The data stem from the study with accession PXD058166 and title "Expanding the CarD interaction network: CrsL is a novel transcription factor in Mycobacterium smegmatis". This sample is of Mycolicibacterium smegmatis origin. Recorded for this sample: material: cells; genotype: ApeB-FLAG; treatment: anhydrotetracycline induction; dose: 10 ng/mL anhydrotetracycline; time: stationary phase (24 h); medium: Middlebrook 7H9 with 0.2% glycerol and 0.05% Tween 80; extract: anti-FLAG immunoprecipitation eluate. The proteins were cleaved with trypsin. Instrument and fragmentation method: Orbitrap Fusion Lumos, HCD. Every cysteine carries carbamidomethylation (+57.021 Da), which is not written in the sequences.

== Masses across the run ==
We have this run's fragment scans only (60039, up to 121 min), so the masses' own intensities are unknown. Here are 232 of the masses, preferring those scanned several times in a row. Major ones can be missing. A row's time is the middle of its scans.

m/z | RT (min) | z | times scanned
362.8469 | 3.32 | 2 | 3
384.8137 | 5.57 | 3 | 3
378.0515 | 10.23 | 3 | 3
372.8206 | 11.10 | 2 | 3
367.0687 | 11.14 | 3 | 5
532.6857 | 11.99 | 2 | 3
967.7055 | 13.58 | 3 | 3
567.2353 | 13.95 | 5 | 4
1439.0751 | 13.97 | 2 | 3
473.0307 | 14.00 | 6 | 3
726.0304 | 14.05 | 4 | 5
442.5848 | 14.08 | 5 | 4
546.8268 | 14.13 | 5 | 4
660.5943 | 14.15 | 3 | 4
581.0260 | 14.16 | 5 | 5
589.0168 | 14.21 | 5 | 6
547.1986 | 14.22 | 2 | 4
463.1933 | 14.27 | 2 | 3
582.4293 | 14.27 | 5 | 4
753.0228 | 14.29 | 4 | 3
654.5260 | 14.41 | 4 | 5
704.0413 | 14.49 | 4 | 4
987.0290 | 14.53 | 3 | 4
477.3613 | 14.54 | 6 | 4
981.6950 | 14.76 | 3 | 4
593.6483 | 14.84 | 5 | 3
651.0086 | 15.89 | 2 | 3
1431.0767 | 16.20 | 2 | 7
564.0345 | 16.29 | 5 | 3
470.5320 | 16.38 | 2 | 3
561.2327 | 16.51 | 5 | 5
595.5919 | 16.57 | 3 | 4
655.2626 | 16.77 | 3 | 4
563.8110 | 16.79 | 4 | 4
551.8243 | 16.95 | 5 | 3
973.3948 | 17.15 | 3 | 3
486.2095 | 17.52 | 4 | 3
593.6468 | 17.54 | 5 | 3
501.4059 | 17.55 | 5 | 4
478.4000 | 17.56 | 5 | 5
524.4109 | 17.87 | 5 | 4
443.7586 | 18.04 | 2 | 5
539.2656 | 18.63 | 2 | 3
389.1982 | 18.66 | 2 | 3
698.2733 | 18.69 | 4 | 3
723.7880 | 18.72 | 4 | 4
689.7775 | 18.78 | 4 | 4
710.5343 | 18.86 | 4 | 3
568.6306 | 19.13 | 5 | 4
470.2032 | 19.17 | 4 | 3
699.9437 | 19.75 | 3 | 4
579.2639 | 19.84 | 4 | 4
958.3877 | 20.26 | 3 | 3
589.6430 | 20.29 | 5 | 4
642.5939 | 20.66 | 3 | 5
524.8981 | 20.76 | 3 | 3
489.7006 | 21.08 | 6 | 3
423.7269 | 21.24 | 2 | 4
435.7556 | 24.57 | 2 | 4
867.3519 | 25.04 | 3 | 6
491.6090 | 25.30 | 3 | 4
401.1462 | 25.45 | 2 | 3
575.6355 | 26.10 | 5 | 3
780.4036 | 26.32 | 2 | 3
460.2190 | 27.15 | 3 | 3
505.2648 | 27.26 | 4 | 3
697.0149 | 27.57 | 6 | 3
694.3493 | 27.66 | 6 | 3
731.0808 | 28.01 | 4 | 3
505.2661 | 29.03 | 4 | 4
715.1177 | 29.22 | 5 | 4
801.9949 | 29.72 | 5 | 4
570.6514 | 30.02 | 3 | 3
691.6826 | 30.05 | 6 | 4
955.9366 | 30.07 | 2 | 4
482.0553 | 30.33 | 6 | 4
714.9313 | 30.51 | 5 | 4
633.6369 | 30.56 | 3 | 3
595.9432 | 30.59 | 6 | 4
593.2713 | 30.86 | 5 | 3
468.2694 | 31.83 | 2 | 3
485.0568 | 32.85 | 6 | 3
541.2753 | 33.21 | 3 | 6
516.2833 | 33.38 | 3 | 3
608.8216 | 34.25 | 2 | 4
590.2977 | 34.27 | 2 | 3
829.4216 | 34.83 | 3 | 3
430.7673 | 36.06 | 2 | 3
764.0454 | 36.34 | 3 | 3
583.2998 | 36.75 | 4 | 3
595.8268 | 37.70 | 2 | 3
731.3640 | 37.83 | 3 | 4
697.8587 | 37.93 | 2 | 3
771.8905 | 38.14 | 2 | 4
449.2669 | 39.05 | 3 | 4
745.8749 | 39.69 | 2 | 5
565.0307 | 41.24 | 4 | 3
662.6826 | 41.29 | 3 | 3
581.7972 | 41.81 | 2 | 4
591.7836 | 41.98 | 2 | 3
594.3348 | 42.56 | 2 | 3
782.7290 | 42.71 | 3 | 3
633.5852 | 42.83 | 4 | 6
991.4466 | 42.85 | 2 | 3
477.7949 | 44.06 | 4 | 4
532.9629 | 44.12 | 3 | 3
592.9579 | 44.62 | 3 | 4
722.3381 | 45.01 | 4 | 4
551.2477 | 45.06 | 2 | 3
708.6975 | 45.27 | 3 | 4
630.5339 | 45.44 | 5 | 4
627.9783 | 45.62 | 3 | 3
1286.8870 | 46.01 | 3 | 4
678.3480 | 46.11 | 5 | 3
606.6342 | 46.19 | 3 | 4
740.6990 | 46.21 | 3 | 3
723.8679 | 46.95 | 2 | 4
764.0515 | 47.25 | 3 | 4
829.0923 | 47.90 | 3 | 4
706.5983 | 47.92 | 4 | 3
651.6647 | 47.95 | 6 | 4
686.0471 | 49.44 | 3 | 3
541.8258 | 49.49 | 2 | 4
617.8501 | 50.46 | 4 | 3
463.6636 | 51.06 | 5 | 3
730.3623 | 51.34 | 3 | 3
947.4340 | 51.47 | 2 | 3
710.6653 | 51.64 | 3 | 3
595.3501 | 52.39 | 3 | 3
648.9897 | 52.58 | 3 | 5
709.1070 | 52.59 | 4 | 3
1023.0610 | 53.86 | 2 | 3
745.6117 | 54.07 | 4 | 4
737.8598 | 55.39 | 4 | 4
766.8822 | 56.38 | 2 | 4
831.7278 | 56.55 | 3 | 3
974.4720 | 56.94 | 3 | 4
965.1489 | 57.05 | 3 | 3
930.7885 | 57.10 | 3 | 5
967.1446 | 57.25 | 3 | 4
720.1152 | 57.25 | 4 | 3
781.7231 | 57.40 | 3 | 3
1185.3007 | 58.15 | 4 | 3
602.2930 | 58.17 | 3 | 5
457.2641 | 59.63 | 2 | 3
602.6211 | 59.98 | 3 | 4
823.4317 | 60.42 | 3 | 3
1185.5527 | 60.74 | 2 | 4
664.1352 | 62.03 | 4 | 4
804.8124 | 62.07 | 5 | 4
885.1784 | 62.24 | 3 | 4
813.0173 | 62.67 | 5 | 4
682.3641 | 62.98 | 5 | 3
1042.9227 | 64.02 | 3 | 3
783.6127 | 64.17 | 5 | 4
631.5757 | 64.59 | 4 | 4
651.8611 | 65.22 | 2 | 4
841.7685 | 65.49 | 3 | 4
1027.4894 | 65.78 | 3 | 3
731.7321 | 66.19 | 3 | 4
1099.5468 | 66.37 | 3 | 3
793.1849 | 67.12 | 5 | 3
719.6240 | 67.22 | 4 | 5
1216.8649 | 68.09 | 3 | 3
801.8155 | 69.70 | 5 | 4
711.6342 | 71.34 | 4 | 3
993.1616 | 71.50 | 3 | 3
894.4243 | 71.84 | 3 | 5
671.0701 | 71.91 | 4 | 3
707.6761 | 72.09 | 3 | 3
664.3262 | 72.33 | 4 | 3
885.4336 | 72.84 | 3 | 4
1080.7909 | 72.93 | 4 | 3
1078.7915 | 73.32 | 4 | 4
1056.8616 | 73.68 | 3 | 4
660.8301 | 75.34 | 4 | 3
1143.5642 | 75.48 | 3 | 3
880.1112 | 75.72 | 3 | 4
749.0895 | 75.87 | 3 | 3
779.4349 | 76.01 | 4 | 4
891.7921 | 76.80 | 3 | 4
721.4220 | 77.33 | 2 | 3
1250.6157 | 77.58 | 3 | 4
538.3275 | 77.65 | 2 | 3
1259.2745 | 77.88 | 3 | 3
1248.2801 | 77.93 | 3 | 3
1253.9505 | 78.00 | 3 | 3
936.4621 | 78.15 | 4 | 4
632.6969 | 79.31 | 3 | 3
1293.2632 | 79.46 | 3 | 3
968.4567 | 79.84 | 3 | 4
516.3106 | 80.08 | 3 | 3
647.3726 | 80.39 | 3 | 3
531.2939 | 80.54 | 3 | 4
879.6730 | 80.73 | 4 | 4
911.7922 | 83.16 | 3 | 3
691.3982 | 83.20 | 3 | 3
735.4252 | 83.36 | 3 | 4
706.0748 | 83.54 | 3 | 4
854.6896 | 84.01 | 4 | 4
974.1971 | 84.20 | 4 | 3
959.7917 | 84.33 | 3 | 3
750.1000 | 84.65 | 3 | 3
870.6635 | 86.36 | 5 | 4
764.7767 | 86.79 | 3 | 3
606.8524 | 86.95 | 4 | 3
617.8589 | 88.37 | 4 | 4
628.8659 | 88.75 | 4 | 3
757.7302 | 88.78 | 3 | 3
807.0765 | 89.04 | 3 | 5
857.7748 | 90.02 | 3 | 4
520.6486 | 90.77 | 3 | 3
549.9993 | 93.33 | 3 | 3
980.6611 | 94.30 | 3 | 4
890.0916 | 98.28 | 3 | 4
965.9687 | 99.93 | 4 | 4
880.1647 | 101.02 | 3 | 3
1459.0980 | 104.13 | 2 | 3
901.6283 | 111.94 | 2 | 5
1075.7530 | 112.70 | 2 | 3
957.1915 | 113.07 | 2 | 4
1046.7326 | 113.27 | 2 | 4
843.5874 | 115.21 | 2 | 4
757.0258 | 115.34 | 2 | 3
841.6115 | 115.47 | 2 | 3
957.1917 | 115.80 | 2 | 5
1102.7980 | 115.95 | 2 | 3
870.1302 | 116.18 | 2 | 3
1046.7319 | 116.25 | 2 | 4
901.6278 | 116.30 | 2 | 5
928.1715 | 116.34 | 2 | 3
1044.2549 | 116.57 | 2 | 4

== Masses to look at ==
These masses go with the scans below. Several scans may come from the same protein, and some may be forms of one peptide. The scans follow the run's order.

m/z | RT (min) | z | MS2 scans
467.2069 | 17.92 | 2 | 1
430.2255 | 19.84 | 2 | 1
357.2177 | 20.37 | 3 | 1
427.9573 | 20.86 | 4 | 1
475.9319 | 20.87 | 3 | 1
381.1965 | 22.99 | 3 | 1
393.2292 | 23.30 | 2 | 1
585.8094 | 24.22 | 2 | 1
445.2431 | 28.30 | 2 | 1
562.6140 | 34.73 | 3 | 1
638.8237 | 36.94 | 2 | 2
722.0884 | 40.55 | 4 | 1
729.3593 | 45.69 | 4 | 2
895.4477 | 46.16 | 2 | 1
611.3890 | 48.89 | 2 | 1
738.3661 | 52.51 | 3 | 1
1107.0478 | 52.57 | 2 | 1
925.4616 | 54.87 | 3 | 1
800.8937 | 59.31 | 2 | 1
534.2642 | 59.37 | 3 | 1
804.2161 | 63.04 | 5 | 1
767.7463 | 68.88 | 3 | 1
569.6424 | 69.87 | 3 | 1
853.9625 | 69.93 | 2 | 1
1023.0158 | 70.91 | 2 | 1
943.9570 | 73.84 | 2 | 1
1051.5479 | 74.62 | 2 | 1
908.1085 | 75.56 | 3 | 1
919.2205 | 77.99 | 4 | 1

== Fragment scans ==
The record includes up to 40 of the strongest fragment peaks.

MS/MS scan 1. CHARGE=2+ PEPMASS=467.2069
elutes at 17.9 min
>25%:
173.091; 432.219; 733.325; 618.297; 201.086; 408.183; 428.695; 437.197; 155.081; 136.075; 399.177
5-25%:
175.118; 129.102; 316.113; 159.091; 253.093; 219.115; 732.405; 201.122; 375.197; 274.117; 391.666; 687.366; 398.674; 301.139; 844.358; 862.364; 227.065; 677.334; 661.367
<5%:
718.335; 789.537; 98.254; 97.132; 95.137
Peak identities:
mz,ion
175.118,y1
375.197,y3
432.219,y4
618.297,y5
733.325,y6
862.364,y7
201.086,b2
316.113,b3
301.139,y5-17^2
844.358,y7-18
173.091,a2
159.091,imm(W)
Peptide call: AEDWGAER
Certainty: 99%
Lower-ranked matches: none close
Source protein: Endolytic murein transglycosylase (mltG, A0QWQ6)

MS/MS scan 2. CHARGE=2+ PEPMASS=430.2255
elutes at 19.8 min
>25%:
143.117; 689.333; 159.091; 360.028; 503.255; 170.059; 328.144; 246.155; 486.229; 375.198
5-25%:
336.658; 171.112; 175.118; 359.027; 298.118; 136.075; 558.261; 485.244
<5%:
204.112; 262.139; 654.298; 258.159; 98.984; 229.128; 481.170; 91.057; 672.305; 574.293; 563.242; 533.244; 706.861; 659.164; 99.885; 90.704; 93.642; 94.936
Peak identities:
mz,ion
175.118,y1
246.155,y2
375.198,y3
503.255,y4
689.333,y5
171.112,b2
485.244,b4
229.128,y2-17
486.229,y4-17
672.305,y5-17
336.658,y5-17^2
143.117,a2
159.091,imm(W)
Peptide call: AVWQEAR
Certainty: 99%
Lower-ranked matches: none close
Source protein: Propane 2-monooxygenase, hydroxylase component small subunit (mimC, I7FA35)

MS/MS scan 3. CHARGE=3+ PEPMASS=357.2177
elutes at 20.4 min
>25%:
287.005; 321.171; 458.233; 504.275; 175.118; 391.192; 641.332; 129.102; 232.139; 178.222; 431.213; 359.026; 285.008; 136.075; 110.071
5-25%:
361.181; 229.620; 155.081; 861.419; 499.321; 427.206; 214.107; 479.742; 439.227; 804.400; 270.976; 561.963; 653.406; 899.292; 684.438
Peak identities:
mz,ion
175.118,y1
232.139,y2
361.181,y3
458.233,y4
229.620,y4^2
499.321,b5
129.102,a2
Peptide call: VGKLTIPEGR
Certainty: 90%
Lower-ranked matches: none close
Source protein: Endolytic murein transglycosylase (mltG, A0QWQ6)
Looks chimeric with: LPGYHLSER, charge 3, m/z 357.86; its peaks: y3 391.192, y4 504.275, y5 641.332, y6 804.400, y7 861.419

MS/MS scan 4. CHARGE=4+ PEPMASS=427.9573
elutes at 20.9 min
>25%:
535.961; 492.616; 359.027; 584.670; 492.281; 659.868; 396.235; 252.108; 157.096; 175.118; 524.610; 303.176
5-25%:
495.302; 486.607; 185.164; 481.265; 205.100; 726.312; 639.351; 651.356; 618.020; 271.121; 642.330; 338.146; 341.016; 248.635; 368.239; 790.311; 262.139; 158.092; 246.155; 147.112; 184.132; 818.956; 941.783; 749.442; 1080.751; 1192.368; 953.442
Peak identities: none made
Peptide call: unknown

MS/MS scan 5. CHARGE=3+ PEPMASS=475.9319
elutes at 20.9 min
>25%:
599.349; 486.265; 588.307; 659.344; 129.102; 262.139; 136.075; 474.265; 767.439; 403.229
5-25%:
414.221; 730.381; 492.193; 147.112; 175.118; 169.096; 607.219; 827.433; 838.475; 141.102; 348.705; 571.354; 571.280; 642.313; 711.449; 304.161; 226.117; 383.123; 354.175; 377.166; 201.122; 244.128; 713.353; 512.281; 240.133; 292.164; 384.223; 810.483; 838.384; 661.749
Peak identities:
mz,ion
175.118,y1
304.161,y2
403.229,y3
474.265,y4
588.307,y5
659.344,y6
730.381,y7
827.433,y8
414.221,y8^2
486.265,b4
599.349,b5
348.705,b6^2
767.439,b7
384.223,b7^2
838.475,b8
512.281,b10^2
571.280,y5-17
642.313,y6-17
713.353,y7-17
571.354,a5
810.483,a8
141.102,int PA-28
169.096,int PA
240.133,int PAA
354.175,int PAAN
Peptide call: VRTEIPAANAVER
Certainty: 99%
Lower-ranked matches: none close
Source protein: Endolytic murein transglycosylase (mltG, A0QWQ6)

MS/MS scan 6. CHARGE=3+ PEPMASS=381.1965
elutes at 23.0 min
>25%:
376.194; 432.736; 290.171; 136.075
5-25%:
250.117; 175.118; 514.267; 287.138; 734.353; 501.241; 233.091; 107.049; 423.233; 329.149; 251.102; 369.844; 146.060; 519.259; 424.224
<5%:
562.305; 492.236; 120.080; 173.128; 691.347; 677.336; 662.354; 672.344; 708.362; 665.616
Peak identities:
mz,ion
175.118,y1
423.233,y3
290.171,y4^2
376.194,y6^2
432.736,y7^2
514.267,y8^2
562.305,y4-17
677.336,y5-17
734.353,y6-17
424.224,y7-17^2
250.117,a2
120.080,imm(F)
136.075,imm(Y)
Peptide call: NYLGDRFTR
Certainty: 99%
Lower-ranked matches: none close
Source protein: KsdD-like steroid dehydrogenase MSMEG_5835 (MSMEG_5835, A0R4H4)

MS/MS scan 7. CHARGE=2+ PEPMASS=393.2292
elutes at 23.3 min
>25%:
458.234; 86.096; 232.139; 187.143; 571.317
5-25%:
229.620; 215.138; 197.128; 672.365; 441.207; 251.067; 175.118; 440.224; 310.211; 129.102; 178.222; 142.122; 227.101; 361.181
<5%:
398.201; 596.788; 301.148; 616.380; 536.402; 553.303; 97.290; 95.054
Relative to scan 3, the neutral mass is about 284.19 Da lighter. The peaks in common include that scan's y1, y2, y3, y4 and y4^2. Moved by the same mass: scan 3's b5 to 215.138 (b2 here).
Peak identities:
mz,ion
175.118,y1
232.139,y2
361.181,y3
458.234,y4
229.620,y4^2
571.317,y5
672.365,y6
215.138,b2
440.224,y4-18
441.207,y4-17
553.303,y5-18
197.128,b2-18
310.211,b3-18
187.143,a2
227.101,int PE
86.096,imm(L/I)
Peptide call: LTIPEGR
Certainty: 99%
Lower-ranked matches: none close
Source protein: Endolytic murein transglycosylase (mltG, A0QWQ6)

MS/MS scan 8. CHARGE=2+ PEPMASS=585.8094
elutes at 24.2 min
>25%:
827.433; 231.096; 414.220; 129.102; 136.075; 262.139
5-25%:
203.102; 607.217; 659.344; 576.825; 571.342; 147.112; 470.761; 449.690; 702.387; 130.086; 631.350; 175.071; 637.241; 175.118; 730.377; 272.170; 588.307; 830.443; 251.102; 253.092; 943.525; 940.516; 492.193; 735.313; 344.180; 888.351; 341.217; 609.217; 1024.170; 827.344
Compared with scan 5, this peptide measures about 255.17 Da lighter. Shared peaks include that scan's y1, y5, y6, y7, y8 and y8^2. Shifted by that mass: that scan's b4 to 231.096 (b2 here), b5 to 344.180 (b3 here).
Peak identities:
mz,ion
175.118,y1
588.307,y5
659.344,y6
730.377,y7
827.433,y8
414.220,y8^2
940.516,y9
470.761,y9^2
231.096,b2
344.180,b3
203.102,a2
Peptide call: TEIPAANAVER
Certainty: 99%
Lower-ranked matches: none close
Source protein: Endolytic murein transglycosylase (mltG, A0QWQ6)

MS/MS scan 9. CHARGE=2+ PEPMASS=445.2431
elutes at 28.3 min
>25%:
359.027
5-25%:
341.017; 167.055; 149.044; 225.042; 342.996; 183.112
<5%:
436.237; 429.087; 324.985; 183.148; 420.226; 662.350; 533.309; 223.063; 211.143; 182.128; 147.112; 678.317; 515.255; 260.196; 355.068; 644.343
Peak identities:
mz,ion
147.112,y1
260.196,y2
420.226,y3
533.309,y4
662.350,y5
644.343,y5-18
436.237,prec-18^2
Peptide call: QVELCLK
Certainty: 90%
Lower-ranked matches: none close
Source protein: Propane 2-monooxygenase, hydroxylase component small subunit (mimC, I7FA35)

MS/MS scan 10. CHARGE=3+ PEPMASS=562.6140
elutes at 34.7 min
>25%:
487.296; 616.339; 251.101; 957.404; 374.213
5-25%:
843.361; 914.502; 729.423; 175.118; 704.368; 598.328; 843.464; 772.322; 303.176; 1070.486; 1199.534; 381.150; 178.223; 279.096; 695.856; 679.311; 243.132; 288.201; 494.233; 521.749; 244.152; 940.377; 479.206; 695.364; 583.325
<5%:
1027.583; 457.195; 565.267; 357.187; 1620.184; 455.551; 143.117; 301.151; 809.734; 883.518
Peak identities:
mz,ion
175.118,y1
303.176,y2
374.213,y3
487.296,y4
244.152,y4^2
616.339,y5
729.423,y6
843.464,y7
914.502,y8
1027.583,y9
704.368,y12^2
279.096,b2
772.322,b6
843.361,b7
957.404,b8
479.206,b8^2
1070.486,b9
1199.534,b10
357.187,y3-17
598.328,y5-18
695.364,y12-18^2
695.856,y12-17^2
940.377,b8-17
251.101,a2
243.132,int IE
381.150,int DQH
494.233,int DQHL
Peptide call: DYDQHLANIEIAQR
Certainty: 99%
Lower-ranked matches: none close
Source protein: Endolytic murein transglycosylase (mltG, A0QWQ6)

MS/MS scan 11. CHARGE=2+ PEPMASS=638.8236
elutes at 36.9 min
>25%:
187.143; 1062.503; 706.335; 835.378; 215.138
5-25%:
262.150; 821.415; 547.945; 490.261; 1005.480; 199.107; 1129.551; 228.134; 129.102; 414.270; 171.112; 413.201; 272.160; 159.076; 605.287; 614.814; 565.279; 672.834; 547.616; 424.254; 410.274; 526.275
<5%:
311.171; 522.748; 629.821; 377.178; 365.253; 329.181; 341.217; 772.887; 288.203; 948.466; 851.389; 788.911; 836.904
Peak identities:
mz,ion
262.150,y2
377.178,y3
490.261,y4
605.287,y5
706.335,y6
835.378,y7
948.466,y8
1005.480,y9
1062.503,y10
215.138,b2
272.160,b3
329.181,b4
522.748,y10-18^2
311.171,b4-18
424.254,b5-18
187.143,a2
629.821,prec-18^2
171.112,int LG
228.134,int LGG
341.217,int LGGL
Peptide call: TLGGLETDLDSR
Certainty: 99%
Lower-ranked matches: none close
Source protein: KsdD-like steroid dehydrogenase MSMEG_5835 (MSMEG_5835, A0R4H4)

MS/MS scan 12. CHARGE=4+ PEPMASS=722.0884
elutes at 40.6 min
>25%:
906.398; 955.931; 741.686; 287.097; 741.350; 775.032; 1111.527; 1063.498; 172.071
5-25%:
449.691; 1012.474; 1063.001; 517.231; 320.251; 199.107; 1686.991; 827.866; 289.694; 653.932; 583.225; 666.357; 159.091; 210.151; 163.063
Peak identities:
mz,ion
666.357,y5
906.398,y15^2
955.931,y16^2
1012.474,y17^2
1063.001,y18^2
1111.527,y19^2
741.350,y19^3
775.032,y20^3
172.071,b2
287.097,b3
199.107,int TP
741.686,y19^3 isotope
1063.498,y18^2 isotope
Peptide call: NGDYITPTIVGTGEHDYDRDLNYTR
Certainty: 90%
Lower-ranked matches: none close
Source protein: Propane 2-monooxygenase, hydroxylase component small subunit (mimC, I7FA35)

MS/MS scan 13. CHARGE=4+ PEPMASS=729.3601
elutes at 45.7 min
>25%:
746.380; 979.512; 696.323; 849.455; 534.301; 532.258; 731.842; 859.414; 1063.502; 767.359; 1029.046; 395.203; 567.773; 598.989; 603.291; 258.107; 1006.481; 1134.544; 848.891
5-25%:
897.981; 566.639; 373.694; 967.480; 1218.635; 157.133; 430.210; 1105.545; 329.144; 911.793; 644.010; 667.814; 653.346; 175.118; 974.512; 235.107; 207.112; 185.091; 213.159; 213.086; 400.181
Peak identities:
mz,ion
175.118,y1
395.203,y3
532.258,y4
859.414,y9
430.210,y9^2
1006.481,y10
1063.502,y11
1134.544,y12
567.773,y12^2
603.291,y13^2
667.814,y14^2
696.323,y15^2
731.842,y16^2
767.359,y17^2
848.891,y18^2
213.159,b2
1105.545,b11
1218.635,b12
207.112,int YA-28
235.107,int YA
258.107,int AGE
329.144,int AAGE
Peptide call: VLKEDGTTFGGLYAAGEAAGFGGGGVHGYR
Certainty: 99%
Lower-ranked matches: none close
Source protein: KsdD-like steroid dehydrogenase MSMEG_5835 (MSMEG_5835, A0R4H4)

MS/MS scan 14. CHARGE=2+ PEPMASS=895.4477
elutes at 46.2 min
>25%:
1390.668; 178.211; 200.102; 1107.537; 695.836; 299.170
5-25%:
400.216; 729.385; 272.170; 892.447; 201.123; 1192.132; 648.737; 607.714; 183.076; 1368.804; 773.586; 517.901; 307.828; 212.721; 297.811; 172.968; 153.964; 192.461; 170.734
Peak identities:
mz,ion
272.170,y2
729.385,y7
892.447,y8
1107.537,y10
1390.668,y12
695.836,y12^2
200.102,b2
299.170,b3
400.216,b4
183.076,b2-17
201.123,int VT
Peptide call: AQVTPWNTYASEGLPR
Certainty: 90%
Lower-ranked matches: none close
Source protein: Endolytic murein transglycosylase (mltG, A0QWQ6)

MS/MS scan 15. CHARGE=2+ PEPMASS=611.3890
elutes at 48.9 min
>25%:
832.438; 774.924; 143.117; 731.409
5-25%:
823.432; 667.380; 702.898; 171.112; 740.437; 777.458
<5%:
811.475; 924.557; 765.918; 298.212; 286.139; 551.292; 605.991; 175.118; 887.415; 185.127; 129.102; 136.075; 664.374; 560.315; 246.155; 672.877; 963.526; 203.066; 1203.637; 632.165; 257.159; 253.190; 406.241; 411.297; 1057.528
Peak identities:
mz,ion
175.118,y1
246.155,y2
740.437,y7
811.475,y8
406.241,y8^2
924.557,y9
185.127,b2
298.212,b3
411.297,b4
Peptide call: ALIIAPNLVAAR
Certainty: 90%
Lower-ranked matches: none close
Source protein: Virulence factor mce family protein (MSMEG_5897, A0R4N5)
Looks chimeric with: GIDSGAITRADLLNYVR, charge 3, m/z 612.00; its peaks: b2 171.112, b3 286.139, y4 551.292, y5 664.374, y6 777.458, y8 963.526, b11 1057.528

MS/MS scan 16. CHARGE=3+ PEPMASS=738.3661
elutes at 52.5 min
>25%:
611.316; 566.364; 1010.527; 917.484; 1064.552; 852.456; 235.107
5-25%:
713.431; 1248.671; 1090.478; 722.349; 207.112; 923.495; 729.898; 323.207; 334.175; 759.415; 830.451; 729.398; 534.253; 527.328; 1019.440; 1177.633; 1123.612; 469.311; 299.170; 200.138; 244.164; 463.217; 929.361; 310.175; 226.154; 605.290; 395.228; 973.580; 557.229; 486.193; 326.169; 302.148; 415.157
Peak identities:
mz,ion
310.175,y2
611.316,y5
852.456,y7
923.495,y8
1010.527,y9
1123.612,y10
235.107,b2
334.175,b3
463.217,b4
534.253,b5
605.290,b6
1019.440,b10
1090.478,b11
722.349,y6-17
207.112,a2
302.148,int PGF
415.157,int QGND
Peptide call: SFVEAAQGNDAISAIQPGFYK
Certainty: 99%
Lower-ranked matches: none close
Source protein: Endolytic murein transglycosylase (mltG, A0QWQ6)

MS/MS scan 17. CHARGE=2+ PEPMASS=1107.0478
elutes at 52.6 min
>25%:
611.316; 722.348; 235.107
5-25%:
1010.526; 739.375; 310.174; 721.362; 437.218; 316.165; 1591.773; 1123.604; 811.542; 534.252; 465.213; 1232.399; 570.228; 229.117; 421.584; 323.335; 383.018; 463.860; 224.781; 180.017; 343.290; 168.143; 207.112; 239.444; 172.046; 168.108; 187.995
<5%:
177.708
Same neutral mass as scan 16, in a different charge state and at about the same time. The peaks in common include scan 16's b2, b5, y2, y5, y9 and y10.
Peak identities:
mz,ion
310.174,y2
611.316,y5
739.375,y6
1010.526,y9
1123.604,y10
235.107,b2
534.252,b5
722.348,y6-17
1591.773,y15-17
316.165,b3-18
207.112,a2
229.117,int VE
465.213,int PGFY
Peptide call: SFVEAAQGNDAISAIQPGFYK
Certainty: 90%
Lower-ranked matches: none close
Source protein: Endolytic murein transglycosylase (mltG, A0QWQ6)

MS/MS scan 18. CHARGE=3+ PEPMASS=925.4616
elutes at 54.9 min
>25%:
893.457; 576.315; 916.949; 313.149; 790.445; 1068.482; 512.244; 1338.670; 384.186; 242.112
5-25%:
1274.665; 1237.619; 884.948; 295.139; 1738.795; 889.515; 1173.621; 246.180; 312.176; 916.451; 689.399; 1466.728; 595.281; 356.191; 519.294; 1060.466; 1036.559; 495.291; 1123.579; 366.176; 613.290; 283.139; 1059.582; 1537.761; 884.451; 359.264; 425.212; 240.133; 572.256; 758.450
Peak identities:
mz,ion
312.176,y2
1068.482,y10
1738.795,y16
1036.559,b13
425.212,b6-18
Peptide call: AAAGATPAAALAVPSWATQPVAAMGDDHR
Certainty: 60%
Lower-ranked matches: none close
Source protein: Endolytic murein transglycosylase (mltG, A0QWQ6), if the peptide is right

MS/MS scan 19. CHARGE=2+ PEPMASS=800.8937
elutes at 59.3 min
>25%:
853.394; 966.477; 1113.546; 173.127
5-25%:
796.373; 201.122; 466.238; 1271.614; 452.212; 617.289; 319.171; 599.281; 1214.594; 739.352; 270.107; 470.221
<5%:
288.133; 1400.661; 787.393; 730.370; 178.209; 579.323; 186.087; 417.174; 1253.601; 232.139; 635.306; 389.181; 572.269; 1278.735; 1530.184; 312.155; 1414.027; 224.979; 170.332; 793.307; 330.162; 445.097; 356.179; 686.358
Peak identities:
mz,ion
232.139,y2
319.171,y3
466.238,y4
579.323,y5
739.352,y6
796.373,y7
853.394,y8
966.477,y9
1113.546,y10
1214.594,y11
1271.614,y12
1400.661,y13
201.122,b2
330.162,b3
635.306,b6
599.281,y11-17^2
1253.601,y12-18
312.155,b3-18
470.221,b5-18
617.289,b6-18
730.370,b7-18
787.393,b8-18
173.127,a2
Peptide call: SLEGTFLGGCIFSGR
Certainty: 99%
Lower-ranked matches: none close
Source protein: KsdD-like steroid dehydrogenase MSMEG_5835 (MSMEG_5835, A0R4H4)

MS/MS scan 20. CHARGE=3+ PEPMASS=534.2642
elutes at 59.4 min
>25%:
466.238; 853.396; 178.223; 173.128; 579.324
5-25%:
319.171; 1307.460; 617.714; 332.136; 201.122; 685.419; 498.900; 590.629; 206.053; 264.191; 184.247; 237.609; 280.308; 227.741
The same neutral mass as scan 19, at another charge and at about the same time. The peaks in common include scan 19's b2, y3, y4, y5 and y8.
Peak identities:
mz,ion
319.171,y3
466.238,y4
579.324,y5
853.396,y8
201.122,b2
173.128,a2
Peptide call: SLEGTFLGGCIFSGR
Certainty: 90%
Lower-ranked matches: none close
Source protein: KsdD-like steroid dehydrogenase MSMEG_5835 (MSMEG_5835, A0R4H4)

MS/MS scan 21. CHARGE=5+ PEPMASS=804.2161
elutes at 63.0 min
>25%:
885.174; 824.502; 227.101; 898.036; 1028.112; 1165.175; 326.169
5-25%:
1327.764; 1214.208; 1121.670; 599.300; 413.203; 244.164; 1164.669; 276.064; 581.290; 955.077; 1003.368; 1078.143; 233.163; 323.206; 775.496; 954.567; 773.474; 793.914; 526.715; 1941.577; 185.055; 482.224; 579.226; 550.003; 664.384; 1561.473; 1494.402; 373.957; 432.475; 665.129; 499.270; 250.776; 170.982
Peak identities: none made
Peptide call: no confident match

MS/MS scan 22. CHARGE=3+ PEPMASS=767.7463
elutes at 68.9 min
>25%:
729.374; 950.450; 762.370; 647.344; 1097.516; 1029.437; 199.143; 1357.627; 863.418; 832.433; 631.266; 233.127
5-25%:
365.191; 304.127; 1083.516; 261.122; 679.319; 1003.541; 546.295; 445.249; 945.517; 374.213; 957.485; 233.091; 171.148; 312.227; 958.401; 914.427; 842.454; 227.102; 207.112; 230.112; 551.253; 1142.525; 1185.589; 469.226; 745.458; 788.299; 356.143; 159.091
Peak identities:
mz,ion
729.374,y6
365.191,y6^2
842.454,y7
957.485,y8
1185.589,y10
745.458,b7
1003.541,b9
356.143,int PEE
469.226,int IPEE
Peptide call: AKFTALLEEIDLDIPEELNK
Certainty: 90%
Lower-ranked matches: none close
Source protein: Propane 2-monooxygenase, hydroxylase component small subunit (mimC, I7FA35)
Looks chimeric with: VVIFGAGMGLPYFSTDTTAAQR, charge 3, m/z 768.06; its peaks: b2 199.143, b3 312.227, y3 374.213, y4 445.249, y5 546.295, y6 647.344, y7 762.370, b9 832.433, y8 863.418, b10 945.517, y9 950.450, y10 1097.516, y12 1357.627

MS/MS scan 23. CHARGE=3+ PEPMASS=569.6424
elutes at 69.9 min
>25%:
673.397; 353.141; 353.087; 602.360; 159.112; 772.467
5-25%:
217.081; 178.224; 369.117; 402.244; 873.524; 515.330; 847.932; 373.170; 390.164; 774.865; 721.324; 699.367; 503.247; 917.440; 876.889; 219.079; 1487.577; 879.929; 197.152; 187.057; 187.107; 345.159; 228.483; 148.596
Peak identities:
mz,ion
402.244,y3
515.330,y4
602.360,y5
673.397,y6
772.467,y7
873.524,y8
219.079,b2
721.324,b6
917.440,b8-18
390.164,int PYE
503.247,int PYEI
Peptide call: MSPYEILTVASLVQR
Certainty: 99%
Lower-ranked matches: none close
Source protein: Endolytic murein transglycosylase (mltG, A0QWQ6)

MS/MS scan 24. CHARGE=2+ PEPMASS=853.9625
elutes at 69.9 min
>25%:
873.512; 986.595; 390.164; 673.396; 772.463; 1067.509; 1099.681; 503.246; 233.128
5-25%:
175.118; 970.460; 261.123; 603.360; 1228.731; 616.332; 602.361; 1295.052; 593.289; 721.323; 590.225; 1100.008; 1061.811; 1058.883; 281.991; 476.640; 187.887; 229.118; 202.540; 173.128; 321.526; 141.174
The same neutral mass as scan 23, at another charge and at about the same time. Shared peaks include that scan's b6, y5, y6, y7 and y8.
Peak identities:
mz,ion
175.118,y1
602.361,y5
673.396,y6
772.463,y7
873.512,y8
986.595,y9
1099.681,y10
1228.731,y11
721.323,b6
590.225,b5-18
233.128,int PY-28
261.123,int PY
390.164,int PYE
503.246,int PYEI
616.332,int PYEIL
Peptide call: MSPYEILTVASLVQR
Certainty: 99%
Lower-ranked matches: none close
Source protein: Endolytic murein transglycosylase (mltG, A0QWQ6)

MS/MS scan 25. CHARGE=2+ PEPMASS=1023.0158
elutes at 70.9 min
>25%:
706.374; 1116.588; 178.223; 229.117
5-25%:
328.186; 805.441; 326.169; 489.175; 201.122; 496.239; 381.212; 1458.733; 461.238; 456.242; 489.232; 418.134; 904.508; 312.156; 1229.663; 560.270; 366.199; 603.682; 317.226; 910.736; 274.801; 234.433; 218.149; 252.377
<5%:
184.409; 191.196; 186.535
Peak identities:
mz,ion
218.149,y2
381.212,y3
496.239,y4
706.374,y6
805.441,y7
904.508,y8
1116.588,y10
1229.663,y11
1458.733,y13
229.117,b2
328.186,b3
456.242,b5
201.122,a2
312.156,int PDV
326.169,int DLP
418.134,int GMND
489.232,int PLDY
560.270,int PLDYA
Peptide call: DLVAGMNDLPDVVPLDYAK
Certainty: 99%
Lower-ranked matches: none close
Source protein: KsdD-like steroid dehydrogenase MSMEG_5835 (MSMEG_5835, A0R4H4)

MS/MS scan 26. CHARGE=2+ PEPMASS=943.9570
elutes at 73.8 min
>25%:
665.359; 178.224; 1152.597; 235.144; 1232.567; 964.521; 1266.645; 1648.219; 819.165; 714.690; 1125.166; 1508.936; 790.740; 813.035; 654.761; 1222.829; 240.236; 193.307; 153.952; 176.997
Peak identities:
mz,ion
665.359,y5
964.521,y7
1152.597,y9
1266.645,y10
235.144,a2
Peptide call: VYDGWNSTWLTFIER
Certainty: 90%
Lower-ranked matches: none close
Source protein: Propane 2-monooxygenase, hydroxylase component small subunit (mimC, I7FA35)

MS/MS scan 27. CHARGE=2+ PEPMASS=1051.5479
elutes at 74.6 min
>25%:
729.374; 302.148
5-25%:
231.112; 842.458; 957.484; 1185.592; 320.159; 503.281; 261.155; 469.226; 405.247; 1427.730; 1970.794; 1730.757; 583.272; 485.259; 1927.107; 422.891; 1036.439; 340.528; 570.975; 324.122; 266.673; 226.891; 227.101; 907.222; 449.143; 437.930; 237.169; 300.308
Relative to scan 22, this peptide measures about 199.14 Da lighter. Recurring here: scan 22's y6, y7, y8 and y10.
Peak identities:
mz,ion
261.155,y2
503.281,y4
729.374,y6
842.458,y7
957.484,y8
1185.592,y10
1427.730,y12
320.159,b3
231.112,b2-18
302.148,b3-18
227.101,int PE
469.226,int IPEE
485.259,int LLEE
583.272,int PEELN
Peptide call: FTALLEEIDLDIPEELNK
Certainty: 90%
Lower-ranked matches: none close
Source protein: Propane 2-monooxygenase, hydroxylase component small subunit (mimC, I7FA35)

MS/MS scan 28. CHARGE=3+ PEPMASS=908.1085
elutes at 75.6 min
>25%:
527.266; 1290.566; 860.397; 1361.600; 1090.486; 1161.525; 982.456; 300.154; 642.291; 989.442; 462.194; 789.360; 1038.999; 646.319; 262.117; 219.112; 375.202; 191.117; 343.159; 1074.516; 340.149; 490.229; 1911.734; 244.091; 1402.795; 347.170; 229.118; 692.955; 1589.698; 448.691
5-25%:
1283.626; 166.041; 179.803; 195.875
Peak identities:
mz,ion
527.266,y5
642.291,y6
789.360,y7
860.397,y8
989.442,y9
1090.486,y10
1161.525,y11
1290.566,y12
1361.600,y13
1589.698,y15
982.456,y18^2
1038.999,y19^2
1074.516,y20^2
219.112,b2
347.170,b3
462.194,b4
646.319,b6
191.117,a2
229.118,int DL
244.091,int QD
262.117,int FN
300.154,int DLA
343.159,int NLD
375.202,int LFN
490.229,int FNLD
Peptide call: FAQDLALFNLDLAEATEAFDGSAHR
Certainty: 99%
Lower-ranked matches: none close
Source protein: Propane 2-monooxygenase, hydroxylase component small subunit (mimC, I7FA35)

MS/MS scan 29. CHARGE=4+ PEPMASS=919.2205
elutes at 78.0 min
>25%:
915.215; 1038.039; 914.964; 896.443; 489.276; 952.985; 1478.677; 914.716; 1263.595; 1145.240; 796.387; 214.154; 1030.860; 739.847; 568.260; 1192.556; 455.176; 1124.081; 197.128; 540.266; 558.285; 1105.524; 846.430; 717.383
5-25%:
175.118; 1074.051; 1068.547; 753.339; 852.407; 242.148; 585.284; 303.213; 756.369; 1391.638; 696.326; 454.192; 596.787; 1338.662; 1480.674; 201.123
Peak identities:
mz,ion
175.118,y1
303.213,y2
489.276,y4
717.383,y6
846.430,y7
1105.524,y9
1192.556,y10
596.787,y10^2
1263.595,y11
1391.638,y12
696.326,y12^2
1478.677,y13
739.847,y13^2
796.387,y14^2
896.443,y16^2
952.985,y17^2
1038.039,y19^2
1124.081,y21^2
1338.662,y25^2
242.148,b2
585.284,b5
454.192,b4-18
455.176,b4-17
568.260,b5-17
753.339,b7-18
852.407,b8-18
756.369,b14-17^2
214.154,a2
914.716,prec-18^4
914.964,prec-17^4
201.123,int VT
915.215,prec-17^4 isotope
Peptide call: QLDDIADVKTNDVTAGILSLISQASCVELDGEKR
Certainty: 99%
Lower-ranked matches: none close
Source protein: Endolytic murein transglycosylase (mltG, A0QWQ6)

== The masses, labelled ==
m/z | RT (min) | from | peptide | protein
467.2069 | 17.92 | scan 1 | AEDWGAER | mltG
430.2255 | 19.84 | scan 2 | AVWQEAR | mimC
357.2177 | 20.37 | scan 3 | VGKLTIPEGR | mltG
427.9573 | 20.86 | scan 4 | unlabelled | -
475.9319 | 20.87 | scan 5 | VRTEIPAANAVER | mltG
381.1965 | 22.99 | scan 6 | NYLGDRFTR | MSMEG_5835
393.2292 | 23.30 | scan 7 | LTIPEGR | mltG
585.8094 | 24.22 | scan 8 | TEIPAANAVER | mltG
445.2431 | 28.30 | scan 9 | QVELCLK | mimC
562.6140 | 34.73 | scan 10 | DYDQHLANIEIAQR | mltG
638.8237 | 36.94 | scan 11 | TLGGLETDLDSR | MSMEG_5835
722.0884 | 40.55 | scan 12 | NGDYITPTIVGTGEHDYDRDLNYTR | mimC
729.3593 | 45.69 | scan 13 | VLKEDGTTFGGLYAAGEAAGFGGGGVHGYR | MSMEG_5835
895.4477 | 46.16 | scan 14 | AQVTPWNTYASEGLPR | mltG
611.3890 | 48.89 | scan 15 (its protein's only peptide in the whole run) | ALIIAPNLVAAR | Virulence factor mce family protein (A0R4N5) (rests on one peptide)
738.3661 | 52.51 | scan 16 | SFVEAAQGNDAISAIQPGFYK | mltG
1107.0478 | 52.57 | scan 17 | SFVEAAQGNDAISAIQPGFYK | mltG
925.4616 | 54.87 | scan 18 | AAAGATPAAALAVPSWATQPVAAMGDDHR (uncertain) | mltG, if the peptide is right
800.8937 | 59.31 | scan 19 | SLEGTFLGGCIFSGR | MSMEG_5835
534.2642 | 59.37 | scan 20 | SLEGTFLGGCIFSGR | MSMEG_5835
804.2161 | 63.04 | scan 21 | unlabelled | -
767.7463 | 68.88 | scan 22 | AKFTALLEEIDLDIPEELNK | mimC
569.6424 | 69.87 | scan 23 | MSPYEILTVASLVQR | mltG
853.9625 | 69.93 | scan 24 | MSPYEILTVASLVQR | mltG
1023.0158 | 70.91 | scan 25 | DLVAGMNDLPDVVPLDYAK | MSMEG_5835
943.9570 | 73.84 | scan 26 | VYDGWNSTWLTFIER | mimC
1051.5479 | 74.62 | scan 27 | FTALLEEIDLDIPEELNK | mimC
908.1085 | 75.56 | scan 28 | FAQDLALFNLDLAEATEAFDGSAHR | mimC
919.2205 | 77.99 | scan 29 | QLDDIADVKTNDVTAGILSLISQASCVELDGEKR | mltG

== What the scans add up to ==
- Scans 1, 3, 5, 7, 8, 10, 14, 16, 17, 23, 24 and 29: 10 peptides of Endolytic murein transglycosylase (mltG, A0QWQ6). These scans cover residues 2-9, 109-142, 150-193, 278-292, 339-354 and 393-406 of its 414 residues. Scan 18 may belong here too.
- Scans 2, 9, 12, 22, 26, 27 and 28: 7 peptides of Propane 2-monooxygenase, hydroxylase component small subunit (mimC, I7FA35). These scans cover residues 114-120, 127-141, 184-215, 264-288 and 349-368 of its 368 residues.
- Scans 6, 11, 13, 19, 20 and 25: 5 peptides of KsdD-like steroid dehydrogenase MSMEG_5835 (MSMEG_5835, A0R4H4). These scans cover residues 397-415, 445-453 and 480-536 of its 547 residues.